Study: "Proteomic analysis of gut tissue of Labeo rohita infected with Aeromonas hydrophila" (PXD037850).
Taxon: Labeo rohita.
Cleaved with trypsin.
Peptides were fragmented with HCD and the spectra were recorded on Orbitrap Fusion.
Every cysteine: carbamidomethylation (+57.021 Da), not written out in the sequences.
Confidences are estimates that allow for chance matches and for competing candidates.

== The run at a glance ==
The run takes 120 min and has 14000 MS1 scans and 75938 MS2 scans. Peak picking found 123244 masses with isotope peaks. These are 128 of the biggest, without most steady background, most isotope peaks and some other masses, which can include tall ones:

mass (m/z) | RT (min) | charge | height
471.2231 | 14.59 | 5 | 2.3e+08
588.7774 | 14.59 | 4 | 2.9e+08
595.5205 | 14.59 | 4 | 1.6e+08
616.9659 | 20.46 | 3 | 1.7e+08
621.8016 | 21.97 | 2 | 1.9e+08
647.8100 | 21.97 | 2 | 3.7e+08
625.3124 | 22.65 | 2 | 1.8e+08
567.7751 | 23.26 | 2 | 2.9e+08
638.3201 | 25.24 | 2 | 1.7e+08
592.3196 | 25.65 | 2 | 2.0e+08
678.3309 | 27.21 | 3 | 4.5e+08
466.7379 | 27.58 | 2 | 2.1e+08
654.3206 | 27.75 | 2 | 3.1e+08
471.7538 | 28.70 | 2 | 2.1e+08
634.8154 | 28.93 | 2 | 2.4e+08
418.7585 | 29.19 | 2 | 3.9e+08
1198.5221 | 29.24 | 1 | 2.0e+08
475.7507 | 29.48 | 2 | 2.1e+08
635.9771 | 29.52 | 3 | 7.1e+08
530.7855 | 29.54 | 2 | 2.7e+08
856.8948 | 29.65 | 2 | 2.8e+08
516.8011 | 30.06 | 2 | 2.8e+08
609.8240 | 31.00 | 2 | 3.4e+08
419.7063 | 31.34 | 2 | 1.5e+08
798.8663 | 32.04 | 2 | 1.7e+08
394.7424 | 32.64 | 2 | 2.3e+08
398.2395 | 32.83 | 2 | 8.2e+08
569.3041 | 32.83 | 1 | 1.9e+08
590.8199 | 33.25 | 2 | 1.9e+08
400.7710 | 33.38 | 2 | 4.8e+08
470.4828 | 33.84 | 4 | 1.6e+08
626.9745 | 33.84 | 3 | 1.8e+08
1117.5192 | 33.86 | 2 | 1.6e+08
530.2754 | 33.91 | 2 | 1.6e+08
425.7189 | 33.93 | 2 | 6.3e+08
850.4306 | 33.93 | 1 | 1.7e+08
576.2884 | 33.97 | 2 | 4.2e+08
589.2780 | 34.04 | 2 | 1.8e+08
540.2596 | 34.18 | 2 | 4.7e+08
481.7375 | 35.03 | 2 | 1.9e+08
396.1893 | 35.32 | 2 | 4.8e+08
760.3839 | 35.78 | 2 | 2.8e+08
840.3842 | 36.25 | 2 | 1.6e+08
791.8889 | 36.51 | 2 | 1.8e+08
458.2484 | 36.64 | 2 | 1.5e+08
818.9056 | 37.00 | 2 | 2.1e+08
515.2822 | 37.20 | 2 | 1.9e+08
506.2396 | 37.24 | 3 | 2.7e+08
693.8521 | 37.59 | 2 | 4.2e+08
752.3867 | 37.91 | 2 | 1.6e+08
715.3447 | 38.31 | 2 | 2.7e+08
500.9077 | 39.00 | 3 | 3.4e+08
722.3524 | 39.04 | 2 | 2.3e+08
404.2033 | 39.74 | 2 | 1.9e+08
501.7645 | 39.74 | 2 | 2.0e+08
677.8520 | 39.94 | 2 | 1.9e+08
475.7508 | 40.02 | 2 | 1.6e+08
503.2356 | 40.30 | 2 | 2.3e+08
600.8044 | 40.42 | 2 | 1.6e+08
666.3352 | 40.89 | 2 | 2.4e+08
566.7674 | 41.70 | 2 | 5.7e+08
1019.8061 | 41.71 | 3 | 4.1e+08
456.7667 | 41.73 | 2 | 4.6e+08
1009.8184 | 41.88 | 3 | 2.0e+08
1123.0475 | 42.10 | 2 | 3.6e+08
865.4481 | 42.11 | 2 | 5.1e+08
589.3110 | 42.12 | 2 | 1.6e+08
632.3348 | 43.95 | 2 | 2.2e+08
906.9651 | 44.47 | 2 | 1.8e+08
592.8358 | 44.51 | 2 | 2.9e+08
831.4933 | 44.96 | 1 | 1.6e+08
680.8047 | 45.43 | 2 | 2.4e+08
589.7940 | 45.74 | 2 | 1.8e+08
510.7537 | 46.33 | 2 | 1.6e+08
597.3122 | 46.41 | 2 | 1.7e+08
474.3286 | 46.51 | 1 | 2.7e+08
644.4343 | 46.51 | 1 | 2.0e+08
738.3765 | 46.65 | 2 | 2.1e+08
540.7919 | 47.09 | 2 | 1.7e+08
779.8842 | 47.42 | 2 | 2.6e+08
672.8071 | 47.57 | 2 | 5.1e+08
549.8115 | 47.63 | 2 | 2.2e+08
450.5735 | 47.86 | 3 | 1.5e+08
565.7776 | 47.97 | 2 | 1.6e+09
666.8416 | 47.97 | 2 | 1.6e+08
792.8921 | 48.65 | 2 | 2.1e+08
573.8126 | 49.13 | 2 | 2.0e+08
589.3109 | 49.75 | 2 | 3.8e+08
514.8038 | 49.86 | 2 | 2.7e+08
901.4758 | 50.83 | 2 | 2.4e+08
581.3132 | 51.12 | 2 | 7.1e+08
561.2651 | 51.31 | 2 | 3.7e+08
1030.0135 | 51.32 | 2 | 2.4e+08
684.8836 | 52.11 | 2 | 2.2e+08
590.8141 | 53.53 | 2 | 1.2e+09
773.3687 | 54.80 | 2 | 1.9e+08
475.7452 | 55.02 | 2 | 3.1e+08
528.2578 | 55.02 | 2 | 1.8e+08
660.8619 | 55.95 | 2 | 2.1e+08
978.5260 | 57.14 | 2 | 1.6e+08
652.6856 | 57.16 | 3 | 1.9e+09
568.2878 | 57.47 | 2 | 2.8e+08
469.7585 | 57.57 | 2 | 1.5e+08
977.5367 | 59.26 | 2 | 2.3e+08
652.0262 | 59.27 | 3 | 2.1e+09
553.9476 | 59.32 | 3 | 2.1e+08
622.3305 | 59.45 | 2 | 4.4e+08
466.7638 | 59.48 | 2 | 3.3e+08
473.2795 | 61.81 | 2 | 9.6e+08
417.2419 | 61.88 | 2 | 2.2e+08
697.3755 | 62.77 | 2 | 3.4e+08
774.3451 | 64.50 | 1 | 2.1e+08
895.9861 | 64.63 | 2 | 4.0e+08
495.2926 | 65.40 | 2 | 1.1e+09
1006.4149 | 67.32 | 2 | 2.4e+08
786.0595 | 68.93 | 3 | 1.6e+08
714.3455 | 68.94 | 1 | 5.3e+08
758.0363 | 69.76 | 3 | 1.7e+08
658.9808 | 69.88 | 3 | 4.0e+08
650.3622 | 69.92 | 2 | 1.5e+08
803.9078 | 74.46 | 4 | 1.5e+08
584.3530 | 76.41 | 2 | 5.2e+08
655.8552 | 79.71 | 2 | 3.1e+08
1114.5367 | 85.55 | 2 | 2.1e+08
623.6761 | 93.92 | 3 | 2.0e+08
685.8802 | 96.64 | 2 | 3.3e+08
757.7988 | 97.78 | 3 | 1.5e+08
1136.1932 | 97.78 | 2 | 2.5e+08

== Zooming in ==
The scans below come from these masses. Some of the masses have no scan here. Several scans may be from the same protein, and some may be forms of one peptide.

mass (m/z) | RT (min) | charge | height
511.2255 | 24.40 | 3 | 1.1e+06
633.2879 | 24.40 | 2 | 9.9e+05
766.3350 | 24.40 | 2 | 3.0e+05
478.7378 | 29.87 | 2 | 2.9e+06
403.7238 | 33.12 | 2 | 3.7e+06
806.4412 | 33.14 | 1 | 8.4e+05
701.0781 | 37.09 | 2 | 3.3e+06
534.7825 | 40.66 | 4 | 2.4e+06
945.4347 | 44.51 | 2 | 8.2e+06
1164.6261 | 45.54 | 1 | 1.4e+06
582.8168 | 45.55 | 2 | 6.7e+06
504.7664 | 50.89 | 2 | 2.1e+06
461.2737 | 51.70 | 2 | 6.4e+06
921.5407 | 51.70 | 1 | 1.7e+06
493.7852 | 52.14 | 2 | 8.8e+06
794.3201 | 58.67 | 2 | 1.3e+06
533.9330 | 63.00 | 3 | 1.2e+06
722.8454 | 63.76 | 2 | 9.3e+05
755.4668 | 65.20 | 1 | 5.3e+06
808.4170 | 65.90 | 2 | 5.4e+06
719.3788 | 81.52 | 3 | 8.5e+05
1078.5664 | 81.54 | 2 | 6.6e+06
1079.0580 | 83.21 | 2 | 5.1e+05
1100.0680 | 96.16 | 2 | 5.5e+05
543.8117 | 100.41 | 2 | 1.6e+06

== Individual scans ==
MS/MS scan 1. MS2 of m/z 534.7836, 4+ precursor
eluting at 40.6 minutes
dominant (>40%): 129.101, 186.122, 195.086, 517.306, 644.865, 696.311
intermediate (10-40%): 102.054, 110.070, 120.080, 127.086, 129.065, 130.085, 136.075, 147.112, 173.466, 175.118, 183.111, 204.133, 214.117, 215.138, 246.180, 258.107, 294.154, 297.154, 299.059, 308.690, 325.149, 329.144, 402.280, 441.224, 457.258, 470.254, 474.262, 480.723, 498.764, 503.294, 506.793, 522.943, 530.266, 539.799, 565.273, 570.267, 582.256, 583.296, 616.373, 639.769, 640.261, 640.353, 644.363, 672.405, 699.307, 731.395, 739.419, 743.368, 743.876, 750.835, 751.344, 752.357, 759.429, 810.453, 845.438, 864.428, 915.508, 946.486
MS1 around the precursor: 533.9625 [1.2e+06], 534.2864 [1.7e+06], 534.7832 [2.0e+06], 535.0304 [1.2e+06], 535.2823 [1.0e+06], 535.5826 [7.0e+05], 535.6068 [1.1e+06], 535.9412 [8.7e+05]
Candidate: QGGVASGFHHVLTNDVDVKR
Confidence in the match: probable
Competing matches: none found
From: Macrophage-capping protein (ROHU_028433, A0A498M1X6)
Annotation:
imm. H	110.07
imm. F	120.08
y1	175.12
y5++	308.69
b4-NH3	325.15
y3	402.28
b10-H2O++	480.72
y4	517.31
parent-H2O++++	530.27
y5	616.37
y6	731.40
y7	845.44
y8	946.49

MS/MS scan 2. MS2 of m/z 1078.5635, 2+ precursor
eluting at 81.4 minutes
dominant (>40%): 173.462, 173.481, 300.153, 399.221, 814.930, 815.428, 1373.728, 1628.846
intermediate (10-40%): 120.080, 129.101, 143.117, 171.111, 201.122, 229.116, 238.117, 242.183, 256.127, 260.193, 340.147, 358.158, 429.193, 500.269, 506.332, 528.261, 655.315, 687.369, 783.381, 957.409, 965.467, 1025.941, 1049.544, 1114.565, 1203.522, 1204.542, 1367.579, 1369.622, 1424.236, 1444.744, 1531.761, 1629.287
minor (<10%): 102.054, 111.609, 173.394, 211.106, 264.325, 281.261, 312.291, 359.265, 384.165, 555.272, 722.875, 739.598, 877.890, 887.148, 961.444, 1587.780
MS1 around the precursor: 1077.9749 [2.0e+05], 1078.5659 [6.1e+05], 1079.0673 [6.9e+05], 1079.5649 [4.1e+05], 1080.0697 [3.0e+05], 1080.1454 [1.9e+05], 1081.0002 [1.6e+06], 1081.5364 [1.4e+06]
Candidate: AVEVEPSAPNLNTNDVFVLK
Confidence in the match: probable
Competing matches: none found
From: Macrophage-capping protein (ROHU_028433, A0A498M1X6)
Annotation:
imm. E	102.05
imm. F	120.08
y1-H2O	129.10
a2	143.12
b2	171.11
internal VE-CO	201.12
internal VE-H2O	211.11
internal VE	229.12
internal PSA-H2O	238.12
y2-H2O	242.18
internal PSA	256.13
y2	260.19
b3	300.15
internal EVE-H2O	340.15
internal EVE	358.16
y3	359.27
b4	399.22
a5	500.27
y4	506.33
b5	528.26
y12++	687.37
b8	783.38
y15++	814.93
y15++ M+1	815.43
y9	1049.54
y12	1373.73
y15	1628.85

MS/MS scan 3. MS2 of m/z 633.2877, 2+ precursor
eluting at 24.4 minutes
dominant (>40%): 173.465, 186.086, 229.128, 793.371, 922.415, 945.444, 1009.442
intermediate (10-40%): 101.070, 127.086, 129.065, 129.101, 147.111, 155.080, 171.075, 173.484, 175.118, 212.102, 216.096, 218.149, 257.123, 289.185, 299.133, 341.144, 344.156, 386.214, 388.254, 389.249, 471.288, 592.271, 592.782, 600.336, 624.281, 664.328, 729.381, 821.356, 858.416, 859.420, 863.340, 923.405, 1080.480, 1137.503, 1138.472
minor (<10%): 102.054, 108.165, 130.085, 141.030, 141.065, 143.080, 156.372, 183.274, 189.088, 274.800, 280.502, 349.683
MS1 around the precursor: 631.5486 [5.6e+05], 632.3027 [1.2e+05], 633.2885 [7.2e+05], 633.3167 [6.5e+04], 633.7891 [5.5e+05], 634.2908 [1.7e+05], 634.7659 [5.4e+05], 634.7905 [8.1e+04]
Candidate: GAGASEEEM(+15.99)VAAK
Confidence in the match: confident
Competing matches: none found
From: Macrophage-capping protein (ROHU_028433, A0A498M1X6)
Annotation:
a2	101.07
imm. E	102.05
b2	129.07
y1-H2O	129.10
y1-NH3	130.09
internal AA	143.08
y1	147.11
b3	186.09
internal GAS	216.10
y2	218.15
a4	229.13
b4	257.12
y3	289.19
b5	344.16
y4	388.25
y5-CH4SO	471.29
parent-H2O++	624.28
y6	664.33
y7	793.37
y8-CH4SO	858.42
y8	922.42
y9-CH4SO	945.44
y9	1009.44
y10	1080.48
y11	1137.50

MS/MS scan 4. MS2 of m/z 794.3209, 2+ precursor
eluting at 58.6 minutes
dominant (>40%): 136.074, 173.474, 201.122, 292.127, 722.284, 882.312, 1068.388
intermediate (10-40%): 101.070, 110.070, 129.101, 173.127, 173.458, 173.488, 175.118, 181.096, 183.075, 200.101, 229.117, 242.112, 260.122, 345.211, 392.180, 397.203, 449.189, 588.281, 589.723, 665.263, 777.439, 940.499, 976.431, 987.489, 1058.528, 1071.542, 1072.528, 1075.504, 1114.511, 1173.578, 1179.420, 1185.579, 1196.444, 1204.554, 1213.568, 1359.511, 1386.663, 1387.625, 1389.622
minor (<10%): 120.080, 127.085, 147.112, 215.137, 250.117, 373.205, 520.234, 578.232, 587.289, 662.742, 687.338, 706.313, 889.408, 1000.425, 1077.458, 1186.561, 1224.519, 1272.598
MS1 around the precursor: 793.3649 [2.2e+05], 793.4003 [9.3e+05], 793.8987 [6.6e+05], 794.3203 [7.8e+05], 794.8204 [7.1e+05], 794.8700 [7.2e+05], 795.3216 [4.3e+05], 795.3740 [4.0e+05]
Candidate: DIYQWCGSECNR
Confidence in the match: confident
Competing matches: none found
From: Macrophage-capping protein (ROHU_028433, A0A498M1X6)
Annotation:
imm. Q	101.07
imm. Y	136.07
y1	175.12
a2	201.12
b2	229.12
internal YQ	292.13
b3	392.18
y3	449.19
b4	520.23
y4	578.23
y9-H2O++	589.72
y5	665.26
b5	706.31
y6	722.28
y7	882.31
y8	1068.39
y9-NH3	1179.42
y9	1196.44
y10	1359.51
Further peaks fit a co-eluting peptide: AQGQEVSSDVYFMK, 2+, precursor 794.87. Ions: y1 147.11, b2 200.10, y4 588.28, y7 889.41, y8 976.43, y9 1075.50, y10 1204.55, y12 1389.62

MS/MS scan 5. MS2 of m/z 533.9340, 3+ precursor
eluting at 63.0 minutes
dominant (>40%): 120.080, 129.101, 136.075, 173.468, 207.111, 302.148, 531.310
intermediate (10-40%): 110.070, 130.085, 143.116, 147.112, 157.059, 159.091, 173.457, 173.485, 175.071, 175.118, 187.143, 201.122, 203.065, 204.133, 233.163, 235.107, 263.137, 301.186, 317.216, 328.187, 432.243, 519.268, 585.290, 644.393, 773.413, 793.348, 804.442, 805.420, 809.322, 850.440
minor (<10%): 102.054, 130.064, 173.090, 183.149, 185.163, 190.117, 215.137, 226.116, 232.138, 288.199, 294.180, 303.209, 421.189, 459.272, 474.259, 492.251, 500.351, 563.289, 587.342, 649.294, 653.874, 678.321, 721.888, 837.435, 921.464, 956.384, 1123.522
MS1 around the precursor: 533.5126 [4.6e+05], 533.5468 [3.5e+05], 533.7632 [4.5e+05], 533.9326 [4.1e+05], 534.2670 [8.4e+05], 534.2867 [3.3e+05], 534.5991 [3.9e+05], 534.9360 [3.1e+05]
Candidate: SFNKGDCFIVDLGK
Confidence in the match: confident
Competing matches: none found
From: Macrophage-capping protein (ROHU_028433, A0A498M1X6)
Annotation:
imm. F	120.08
y1-H2O	129.10
y1-NH3	130.09
y1	147.11
y2	204.13
a2	207.11
b2	235.11
y3	317.22
internal IVD	328.19
internal CFI	421.19
y4	432.24
y5	531.31
y6	644.39
b6	649.29
b7	809.32
b8	956.38

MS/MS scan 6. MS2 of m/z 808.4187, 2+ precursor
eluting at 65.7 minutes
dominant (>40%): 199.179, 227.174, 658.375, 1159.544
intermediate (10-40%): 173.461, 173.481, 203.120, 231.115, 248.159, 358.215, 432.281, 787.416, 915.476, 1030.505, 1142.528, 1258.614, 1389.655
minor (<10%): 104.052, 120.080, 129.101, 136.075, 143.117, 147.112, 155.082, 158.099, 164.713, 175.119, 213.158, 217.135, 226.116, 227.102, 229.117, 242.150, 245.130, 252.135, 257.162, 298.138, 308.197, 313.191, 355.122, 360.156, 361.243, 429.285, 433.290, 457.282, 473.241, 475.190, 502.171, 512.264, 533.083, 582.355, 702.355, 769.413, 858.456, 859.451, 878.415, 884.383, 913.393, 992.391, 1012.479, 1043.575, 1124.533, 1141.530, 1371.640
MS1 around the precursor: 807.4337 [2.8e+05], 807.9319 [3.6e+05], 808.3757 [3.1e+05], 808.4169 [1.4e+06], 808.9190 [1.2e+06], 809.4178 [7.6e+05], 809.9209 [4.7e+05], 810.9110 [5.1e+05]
Candidate: LIMVEDGAEPEALTK
Confidence in the match: confident
Competing matches: none found
From: Macrophage-capping protein (ROHU_028433, A0A498M1X6)
Annotation:
imm. M	104.05
y1-H2O	129.10
y1	147.11
a2	199.18
internal MV-CO	203.12
internal IM-CO	217.14
internal EP	227.10
b2	227.17
internal VE	229.12
internal MV	231.12
internal IM	245.13
y2	248.16
internal AEP	298.14
b3	358.22
internal MVE	360.16
y3	361.24
a4	429.29
y4	432.28
b4	457.28
internal IMVE	473.24
y6	658.38
y7-H2O	769.41
y7	787.42
y8	858.46
y9	915.48
y10	1030.51
y11-H2O	1141.53
y11-NH3	1142.53
y11	1159.54
y12	1258.61
y13-H2O	1371.64
y13	1389.66

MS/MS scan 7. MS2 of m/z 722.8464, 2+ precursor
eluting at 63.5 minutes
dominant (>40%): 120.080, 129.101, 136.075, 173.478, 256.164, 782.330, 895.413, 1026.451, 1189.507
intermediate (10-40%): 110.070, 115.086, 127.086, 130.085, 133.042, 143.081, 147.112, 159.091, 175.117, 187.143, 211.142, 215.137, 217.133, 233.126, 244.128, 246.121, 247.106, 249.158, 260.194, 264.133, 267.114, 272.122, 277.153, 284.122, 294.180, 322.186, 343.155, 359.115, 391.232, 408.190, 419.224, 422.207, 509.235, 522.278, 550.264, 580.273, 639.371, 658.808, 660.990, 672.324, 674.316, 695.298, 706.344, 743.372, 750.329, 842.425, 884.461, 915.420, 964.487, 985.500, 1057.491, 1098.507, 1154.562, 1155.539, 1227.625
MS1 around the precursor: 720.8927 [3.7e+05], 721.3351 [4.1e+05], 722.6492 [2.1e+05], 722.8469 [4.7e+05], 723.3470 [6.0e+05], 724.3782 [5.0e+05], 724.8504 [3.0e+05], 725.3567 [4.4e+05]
Candidate: AALYMISDASGSMK
Confidence in the match: confident
Competing matches: none found
From: Macrophage-capping protein (ROHU_028433, A0A498M1X6)
Annotation:
a2	115.09
y1-H2O	129.10
y1-NH3	130.09
imm. Y	136.08
b2	143.08
y1	147.11
internal LY-CO	249.16
b3	256.16
internal LY	277.15
a4	391.23
internal LYM	408.19
b4	419.22
y4	422.21
y5	509.24
b5	550.26
y6	580.27
y7	695.30
y8	782.33
y9	895.41
y10	1026.45
y11	1189.51

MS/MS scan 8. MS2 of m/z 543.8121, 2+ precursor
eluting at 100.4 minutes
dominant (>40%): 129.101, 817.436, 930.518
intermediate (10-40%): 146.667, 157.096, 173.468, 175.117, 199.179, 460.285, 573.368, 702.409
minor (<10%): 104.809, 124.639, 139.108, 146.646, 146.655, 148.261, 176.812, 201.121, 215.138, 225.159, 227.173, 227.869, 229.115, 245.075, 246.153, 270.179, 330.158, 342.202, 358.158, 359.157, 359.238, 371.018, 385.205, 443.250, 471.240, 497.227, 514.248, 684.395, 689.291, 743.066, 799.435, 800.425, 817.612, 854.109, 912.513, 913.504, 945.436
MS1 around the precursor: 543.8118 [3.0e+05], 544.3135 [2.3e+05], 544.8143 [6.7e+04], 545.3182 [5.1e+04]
Candidate: GVLEDVVSLR
Confidence in the match: unlikely
Competing matches: none found
Annotation:
a2	129.10
b2	157.10
y1	175.12
internal SL	201.12
internal ED	245.08
b3	270.18
internal VLE	342.20
internal LED	358.16
b5	514.25
y5	573.37
y7-H2O	799.44
y7	817.44
y8-NH3	913.50
y8	930.52

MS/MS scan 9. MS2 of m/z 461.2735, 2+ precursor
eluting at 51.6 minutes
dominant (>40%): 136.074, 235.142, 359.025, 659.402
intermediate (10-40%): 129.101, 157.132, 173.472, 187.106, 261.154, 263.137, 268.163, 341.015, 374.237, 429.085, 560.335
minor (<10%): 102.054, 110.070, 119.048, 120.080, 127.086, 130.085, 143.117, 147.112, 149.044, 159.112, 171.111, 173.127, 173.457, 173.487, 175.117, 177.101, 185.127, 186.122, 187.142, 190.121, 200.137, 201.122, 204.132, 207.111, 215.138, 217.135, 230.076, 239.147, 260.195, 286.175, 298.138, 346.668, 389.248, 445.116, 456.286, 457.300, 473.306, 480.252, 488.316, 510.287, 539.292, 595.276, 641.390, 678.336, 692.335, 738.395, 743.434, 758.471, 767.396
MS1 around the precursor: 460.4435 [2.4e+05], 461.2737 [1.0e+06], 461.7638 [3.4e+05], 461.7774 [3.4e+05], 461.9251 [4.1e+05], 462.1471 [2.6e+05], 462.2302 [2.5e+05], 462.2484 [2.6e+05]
Candidate: YVVSVLGGK
Confidence in the match: confident
Competing matches: none found
From: Macrophage-capping protein (ROHU_028433, A0A498M1X6)
Annotation:
y1-H2O	129.10
y1-NH3	130.09
imm. Y	136.07
internal LG-CO	143.12
y1	147.11
internal LG	171.11
y2-H2O	186.12
y2-NH3	187.11
y2	204.13
a2	235.14
y3	261.15
b2	263.14
internal VVS-H2O	268.16
internal VVS	286.18
y4	374.24
y5	473.31
y6	560.34
y7-H2O	641.39
y7	659.40
y8	758.47

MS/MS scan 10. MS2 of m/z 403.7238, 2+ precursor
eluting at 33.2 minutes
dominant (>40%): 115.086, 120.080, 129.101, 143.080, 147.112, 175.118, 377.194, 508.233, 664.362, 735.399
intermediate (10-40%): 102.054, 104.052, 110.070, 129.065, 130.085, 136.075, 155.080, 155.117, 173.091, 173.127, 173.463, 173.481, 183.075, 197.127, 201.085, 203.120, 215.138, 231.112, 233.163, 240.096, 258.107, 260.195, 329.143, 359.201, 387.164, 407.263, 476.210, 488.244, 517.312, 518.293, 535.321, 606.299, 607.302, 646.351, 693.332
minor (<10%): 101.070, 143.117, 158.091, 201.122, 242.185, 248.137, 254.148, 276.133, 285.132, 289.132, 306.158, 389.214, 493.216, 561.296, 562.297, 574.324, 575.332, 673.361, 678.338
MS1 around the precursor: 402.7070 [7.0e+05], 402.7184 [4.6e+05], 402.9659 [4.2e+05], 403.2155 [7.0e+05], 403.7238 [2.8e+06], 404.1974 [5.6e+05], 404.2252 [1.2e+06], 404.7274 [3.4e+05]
Candidate: AAEQFIK
Confidence in the match: confident
Competing matches: none found
From: Macrophage-capping protein (ROHU_028433, A0A498M1X6)
Annotation:
imm. Q	101.07
imm. E	102.05
a2	115.09
imm. F	120.08
y1-H2O	129.10
y1-NH3	130.09
b2	143.08
y1	147.11
internal AE-CO	173.09
internal AE-H2O	183.08
internal AE	201.09
internal EQ-H2O	240.10
y2-H2O	242.19
internal QF-CO	248.14
internal EQ	258.11
y2	260.20
internal QF	276.13
internal AEQ	329.14
y6-H2O++	359.20
internal QFI	389.21
y3	407.26
internal AEQF	476.21
y4-H2O	517.31
y4-NH3	518.29
y4	535.32
y5-H2O	646.35
y5	664.36
y6	735.40

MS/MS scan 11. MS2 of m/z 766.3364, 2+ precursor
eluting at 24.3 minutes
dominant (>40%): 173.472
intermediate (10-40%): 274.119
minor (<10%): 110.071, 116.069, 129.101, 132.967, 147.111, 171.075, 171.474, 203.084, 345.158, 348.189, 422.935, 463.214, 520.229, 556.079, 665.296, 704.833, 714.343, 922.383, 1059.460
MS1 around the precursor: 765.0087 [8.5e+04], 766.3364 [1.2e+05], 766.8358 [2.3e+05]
Candidate: AMAAQHNMVDDGSGK
Confidence in the match: confident
Competing matches: none found
From: Macrophage-capping protein (ROHU_028433, A0A498M1X6)
Annotation:
imm. H	110.07
y1-H2O	129.10
y1	147.11
b2	203.08
b3	274.12
b4	345.16
y4	348.19
y5	463.21
y13++	665.30
y9	922.38
y10	1059.46

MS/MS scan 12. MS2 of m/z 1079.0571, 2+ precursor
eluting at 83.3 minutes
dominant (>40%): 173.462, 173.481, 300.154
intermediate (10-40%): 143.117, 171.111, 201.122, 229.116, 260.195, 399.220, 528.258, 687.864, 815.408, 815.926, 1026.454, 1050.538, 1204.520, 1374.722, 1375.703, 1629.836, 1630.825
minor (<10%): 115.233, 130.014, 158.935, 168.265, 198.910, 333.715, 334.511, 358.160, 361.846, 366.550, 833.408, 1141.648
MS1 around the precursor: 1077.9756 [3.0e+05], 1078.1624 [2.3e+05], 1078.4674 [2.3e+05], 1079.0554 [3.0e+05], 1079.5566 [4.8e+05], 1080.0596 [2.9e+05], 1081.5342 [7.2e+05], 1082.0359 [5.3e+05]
Candidate: AVEVEPSAPNLNTN(+0.98)DVFVLK
Confidence in the match: possible
Competing matches: AVEVEPSAPNLN(+0.98)TNDVFVLK (possible)
From: Macrophage-capping protein (ROHU_028433, A0A498M1X6)
Annotation, assuming the first:
a2	143.12
b2	171.11
y2	260.20
b3	300.15
internal EVE	358.16
b4	399.22
b5	528.26
y12++	687.86
y15++	815.41
y9	1050.54
y12	1374.72
y15	1629.84

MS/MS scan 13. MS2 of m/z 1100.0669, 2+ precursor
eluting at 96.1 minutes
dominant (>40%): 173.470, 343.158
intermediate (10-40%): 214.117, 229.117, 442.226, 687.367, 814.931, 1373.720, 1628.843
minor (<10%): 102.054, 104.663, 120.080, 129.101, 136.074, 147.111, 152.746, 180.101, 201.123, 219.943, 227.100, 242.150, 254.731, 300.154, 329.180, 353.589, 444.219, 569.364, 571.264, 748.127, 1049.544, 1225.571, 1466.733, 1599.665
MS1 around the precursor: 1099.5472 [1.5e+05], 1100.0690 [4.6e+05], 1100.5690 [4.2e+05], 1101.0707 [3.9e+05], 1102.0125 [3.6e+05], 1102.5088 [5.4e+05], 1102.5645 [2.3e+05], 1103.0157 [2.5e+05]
Candidate: (+43.01)-AVEVEPSAPNLNTNDVFVLK
Confidence in the match: possible
Competing matches: none found
From: Macrophage-capping protein (ROHU_028433, A0A498M1X6), if the peptide is right
Annotation:
imm. E	102.05
imm. F	120.08
y1-H2O	129.10
y1	147.11
internal VE-CO	201.12
b2	214.12
internal EP	227.10
internal VE	229.12
internal LNT	329.18
b3	343.16
b4	442.23
b5	571.26
y12++	687.37
y15++	814.93
y9	1049.54
y12	1373.72
y15	1628.84

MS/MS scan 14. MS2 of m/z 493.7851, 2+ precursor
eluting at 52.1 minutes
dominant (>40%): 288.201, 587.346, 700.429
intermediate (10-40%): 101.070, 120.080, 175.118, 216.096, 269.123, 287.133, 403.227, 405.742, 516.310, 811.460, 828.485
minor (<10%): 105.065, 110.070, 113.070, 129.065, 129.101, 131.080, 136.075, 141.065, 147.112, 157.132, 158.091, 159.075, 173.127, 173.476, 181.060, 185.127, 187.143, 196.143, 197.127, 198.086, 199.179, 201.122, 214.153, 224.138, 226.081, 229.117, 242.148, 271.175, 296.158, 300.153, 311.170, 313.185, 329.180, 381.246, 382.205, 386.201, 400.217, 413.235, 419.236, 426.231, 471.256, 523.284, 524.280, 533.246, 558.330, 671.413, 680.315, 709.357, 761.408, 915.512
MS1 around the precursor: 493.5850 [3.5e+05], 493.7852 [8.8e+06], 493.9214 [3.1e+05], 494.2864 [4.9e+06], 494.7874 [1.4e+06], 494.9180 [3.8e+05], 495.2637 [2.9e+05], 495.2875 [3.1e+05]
Candidate: ASQLAIDIR
Confidence in the match: confident
Competing matches: none found
From: Macrophage-capping protein (ROHU_028433, A0A498M1X6)
Annotation:
imm. Q	101.07
a2	131.08
b2-H2O	141.07
internal LA-CO	157.13
y1-NH3	158.09
b2	159.08
y1	175.12
internal LA	185.13
internal SQ-H2O	198.09
internal ID-CO	201.12
internal QL-CO	214.15
internal SQ	216.10
internal ID	229.12
internal QL	242.15
b3-H2O	269.12
y2-NH3	271.18
b3	287.13
y2	288.20
internal AID	300.15
internal SQL-H2O	311.17
internal QLA	313.19
internal SQL	329.18
b4-H2O	382.21
y3-NH3	386.20
b4	400.22
y3	403.23
y7-H2O++	405.74
internal LAID	413.24
b5	471.26
y4	516.31
y5	587.35
y6	700.43
y7-NH3	811.46
y7	828.49
y8	915.51

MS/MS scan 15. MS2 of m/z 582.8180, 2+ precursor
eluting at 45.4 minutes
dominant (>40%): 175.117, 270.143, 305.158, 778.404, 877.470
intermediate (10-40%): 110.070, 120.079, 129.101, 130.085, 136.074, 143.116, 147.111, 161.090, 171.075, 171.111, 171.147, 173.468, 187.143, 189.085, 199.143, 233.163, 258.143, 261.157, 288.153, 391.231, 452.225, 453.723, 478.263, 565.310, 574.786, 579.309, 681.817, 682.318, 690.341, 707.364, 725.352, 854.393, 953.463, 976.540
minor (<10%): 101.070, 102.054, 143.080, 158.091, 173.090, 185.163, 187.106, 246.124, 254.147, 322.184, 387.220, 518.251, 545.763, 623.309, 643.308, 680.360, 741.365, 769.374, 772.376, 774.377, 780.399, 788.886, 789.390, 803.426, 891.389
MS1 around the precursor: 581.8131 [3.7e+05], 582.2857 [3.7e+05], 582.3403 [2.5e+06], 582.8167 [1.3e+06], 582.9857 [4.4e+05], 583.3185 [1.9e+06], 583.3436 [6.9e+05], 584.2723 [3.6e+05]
Candidate: TSVVAQTSPFK
Confidence in the match: confident
Competing matches: none found
From: Macrophage-capping protein (ROHU_028433, A0A498M1X6)
Annotation:
imm. Q	101.07
imm. F	120.08
y1-H2O	129.10
y1-NH3	130.09
internal VA-CO	143.12
y1	147.11
a2	161.09
b2-H2O	171.08
internal VA	171.11
internal VV-CO	171.15
internal SV	187.11
b2	189.09
internal VV	199.14
b3-H2O	270.14
b3	288.15
b4	387.22
y3	391.23
y4	478.26
y5	579.31
y6-NH3	690.34
y6	707.36
y7	778.40
y8	877.47
y9	976.54

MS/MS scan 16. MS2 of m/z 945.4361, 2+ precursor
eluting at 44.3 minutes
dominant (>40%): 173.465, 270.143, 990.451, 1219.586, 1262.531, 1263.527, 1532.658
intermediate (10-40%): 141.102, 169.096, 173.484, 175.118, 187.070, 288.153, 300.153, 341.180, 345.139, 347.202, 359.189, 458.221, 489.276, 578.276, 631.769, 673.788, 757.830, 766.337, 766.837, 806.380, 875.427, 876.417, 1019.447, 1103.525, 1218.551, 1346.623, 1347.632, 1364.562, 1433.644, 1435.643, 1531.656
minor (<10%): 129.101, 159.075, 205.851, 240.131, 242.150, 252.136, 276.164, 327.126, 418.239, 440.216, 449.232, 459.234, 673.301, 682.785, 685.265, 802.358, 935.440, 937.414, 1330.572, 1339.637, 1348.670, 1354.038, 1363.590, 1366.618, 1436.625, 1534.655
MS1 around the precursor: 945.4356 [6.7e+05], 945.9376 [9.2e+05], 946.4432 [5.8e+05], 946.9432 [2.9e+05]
Candidate: SSIAPATPDDEEVETSNK
Confidence in the match: probable
Competing matches: none found
From: Macrophage-capping protein (ROHU_028433, A0A498M1X6)
Annotation:
y1-H2O	129.10
internal APA	240.13
b3-H2O	270.14
b3	288.15
b4-H2O	341.18
b4	359.19
y4	449.23
y5	578.28
y11++	631.77
y12-NH3++	673.79
internal PDDEEV	685.27
y14-NH3++	757.83
y14++	766.34
y7	806.38
y8	935.44
b10-H2O	937.41
y11	1262.53
y11 M+1	1263.53
y12	1363.59
y14	1531.66
y14 M+1	1532.66

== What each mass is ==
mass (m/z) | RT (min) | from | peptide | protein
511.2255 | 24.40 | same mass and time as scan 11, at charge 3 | AMAAQHNMVDDGSGK | Macrophage-capping protein (A0A498M1X6)
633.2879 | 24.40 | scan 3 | GAGASEEEM(+15.99)VAAK | Macrophage-capping protein (A0A498M1X6)
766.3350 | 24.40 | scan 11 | AMAAQHNMVDDGSGK | Macrophage-capping protein (A0A498M1X6)
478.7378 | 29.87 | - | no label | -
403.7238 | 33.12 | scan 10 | AAEQFIK | Macrophage-capping protein (A0A498M1X6)
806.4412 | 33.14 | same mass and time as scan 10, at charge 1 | AAEQFIK | Macrophage-capping protein (A0A498M1X6)
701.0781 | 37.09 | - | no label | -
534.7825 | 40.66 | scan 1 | QGGVASGFHHVLTNDVDVKR | Macrophage-capping protein (A0A498M1X6)
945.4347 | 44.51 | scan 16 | SSIAPATPDDEEVETSNK | Macrophage-capping protein (A0A498M1X6)
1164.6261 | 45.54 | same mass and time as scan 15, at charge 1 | TSVVAQTSPFK | Macrophage-capping protein (A0A498M1X6)
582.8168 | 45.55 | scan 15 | TSVVAQTSPFK | Macrophage-capping protein (A0A498M1X6)
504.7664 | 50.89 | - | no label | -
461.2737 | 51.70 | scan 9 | YVVSVLGGK | Macrophage-capping protein (A0A498M1X6)
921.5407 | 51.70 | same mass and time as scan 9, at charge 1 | YVVSVLGGK | Macrophage-capping protein (A0A498M1X6)
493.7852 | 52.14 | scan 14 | ASQLAIDIR | Macrophage-capping protein (A0A498M1X6)
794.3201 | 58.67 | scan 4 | DIYQWCGSECNR | Macrophage-capping protein (A0A498M1X6)
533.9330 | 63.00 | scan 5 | SFNKGDCFIVDLGK | Macrophage-capping protein (A0A498M1X6)
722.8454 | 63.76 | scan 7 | AALYMISDASGSMK | Macrophage-capping protein (A0A498M1X6)
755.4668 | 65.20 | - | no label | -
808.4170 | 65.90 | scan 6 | LIMVEDGAEPEALTK | Macrophage-capping protein (A0A498M1X6)
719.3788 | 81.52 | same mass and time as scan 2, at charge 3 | AVEVEPSAPNLNTNDVFVLK | Macrophage-capping protein (A0A498M1X6)
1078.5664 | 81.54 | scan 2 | AVEVEPSAPNLNTNDVFVLK | Macrophage-capping protein (A0A498M1X6)
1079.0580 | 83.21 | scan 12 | AVEVEPSAPNLNTN(+0.98)DVFVLK (site uncertain) | Macrophage-capping protein (A0A498M1X6)
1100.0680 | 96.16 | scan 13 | (+43.01)-AVEVEPSAPNLNTNDVFVLK (only a guess) | Macrophage-capping protein (A0A498M1X6), if the peptide is right
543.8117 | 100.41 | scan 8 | GVLEDVVSLR (only a guess) | -

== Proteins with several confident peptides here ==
- Scans 1, 2, 3, 4, 5, 6, 7, 9, 10, 11, 12, 14, 15 and 16: 13 peptides of Macrophage-capping protein (ROHU_028433, A0A498M1X6). These scans cover residues 1214-1233, 1254-1279, 1285-1293, 1303-1317, 1323-1340, 1343-1367, 1406-1412, 1477-1491, 1623-1642 and 1652-1673 of its 1821 residues. Scan 13 may belong here too.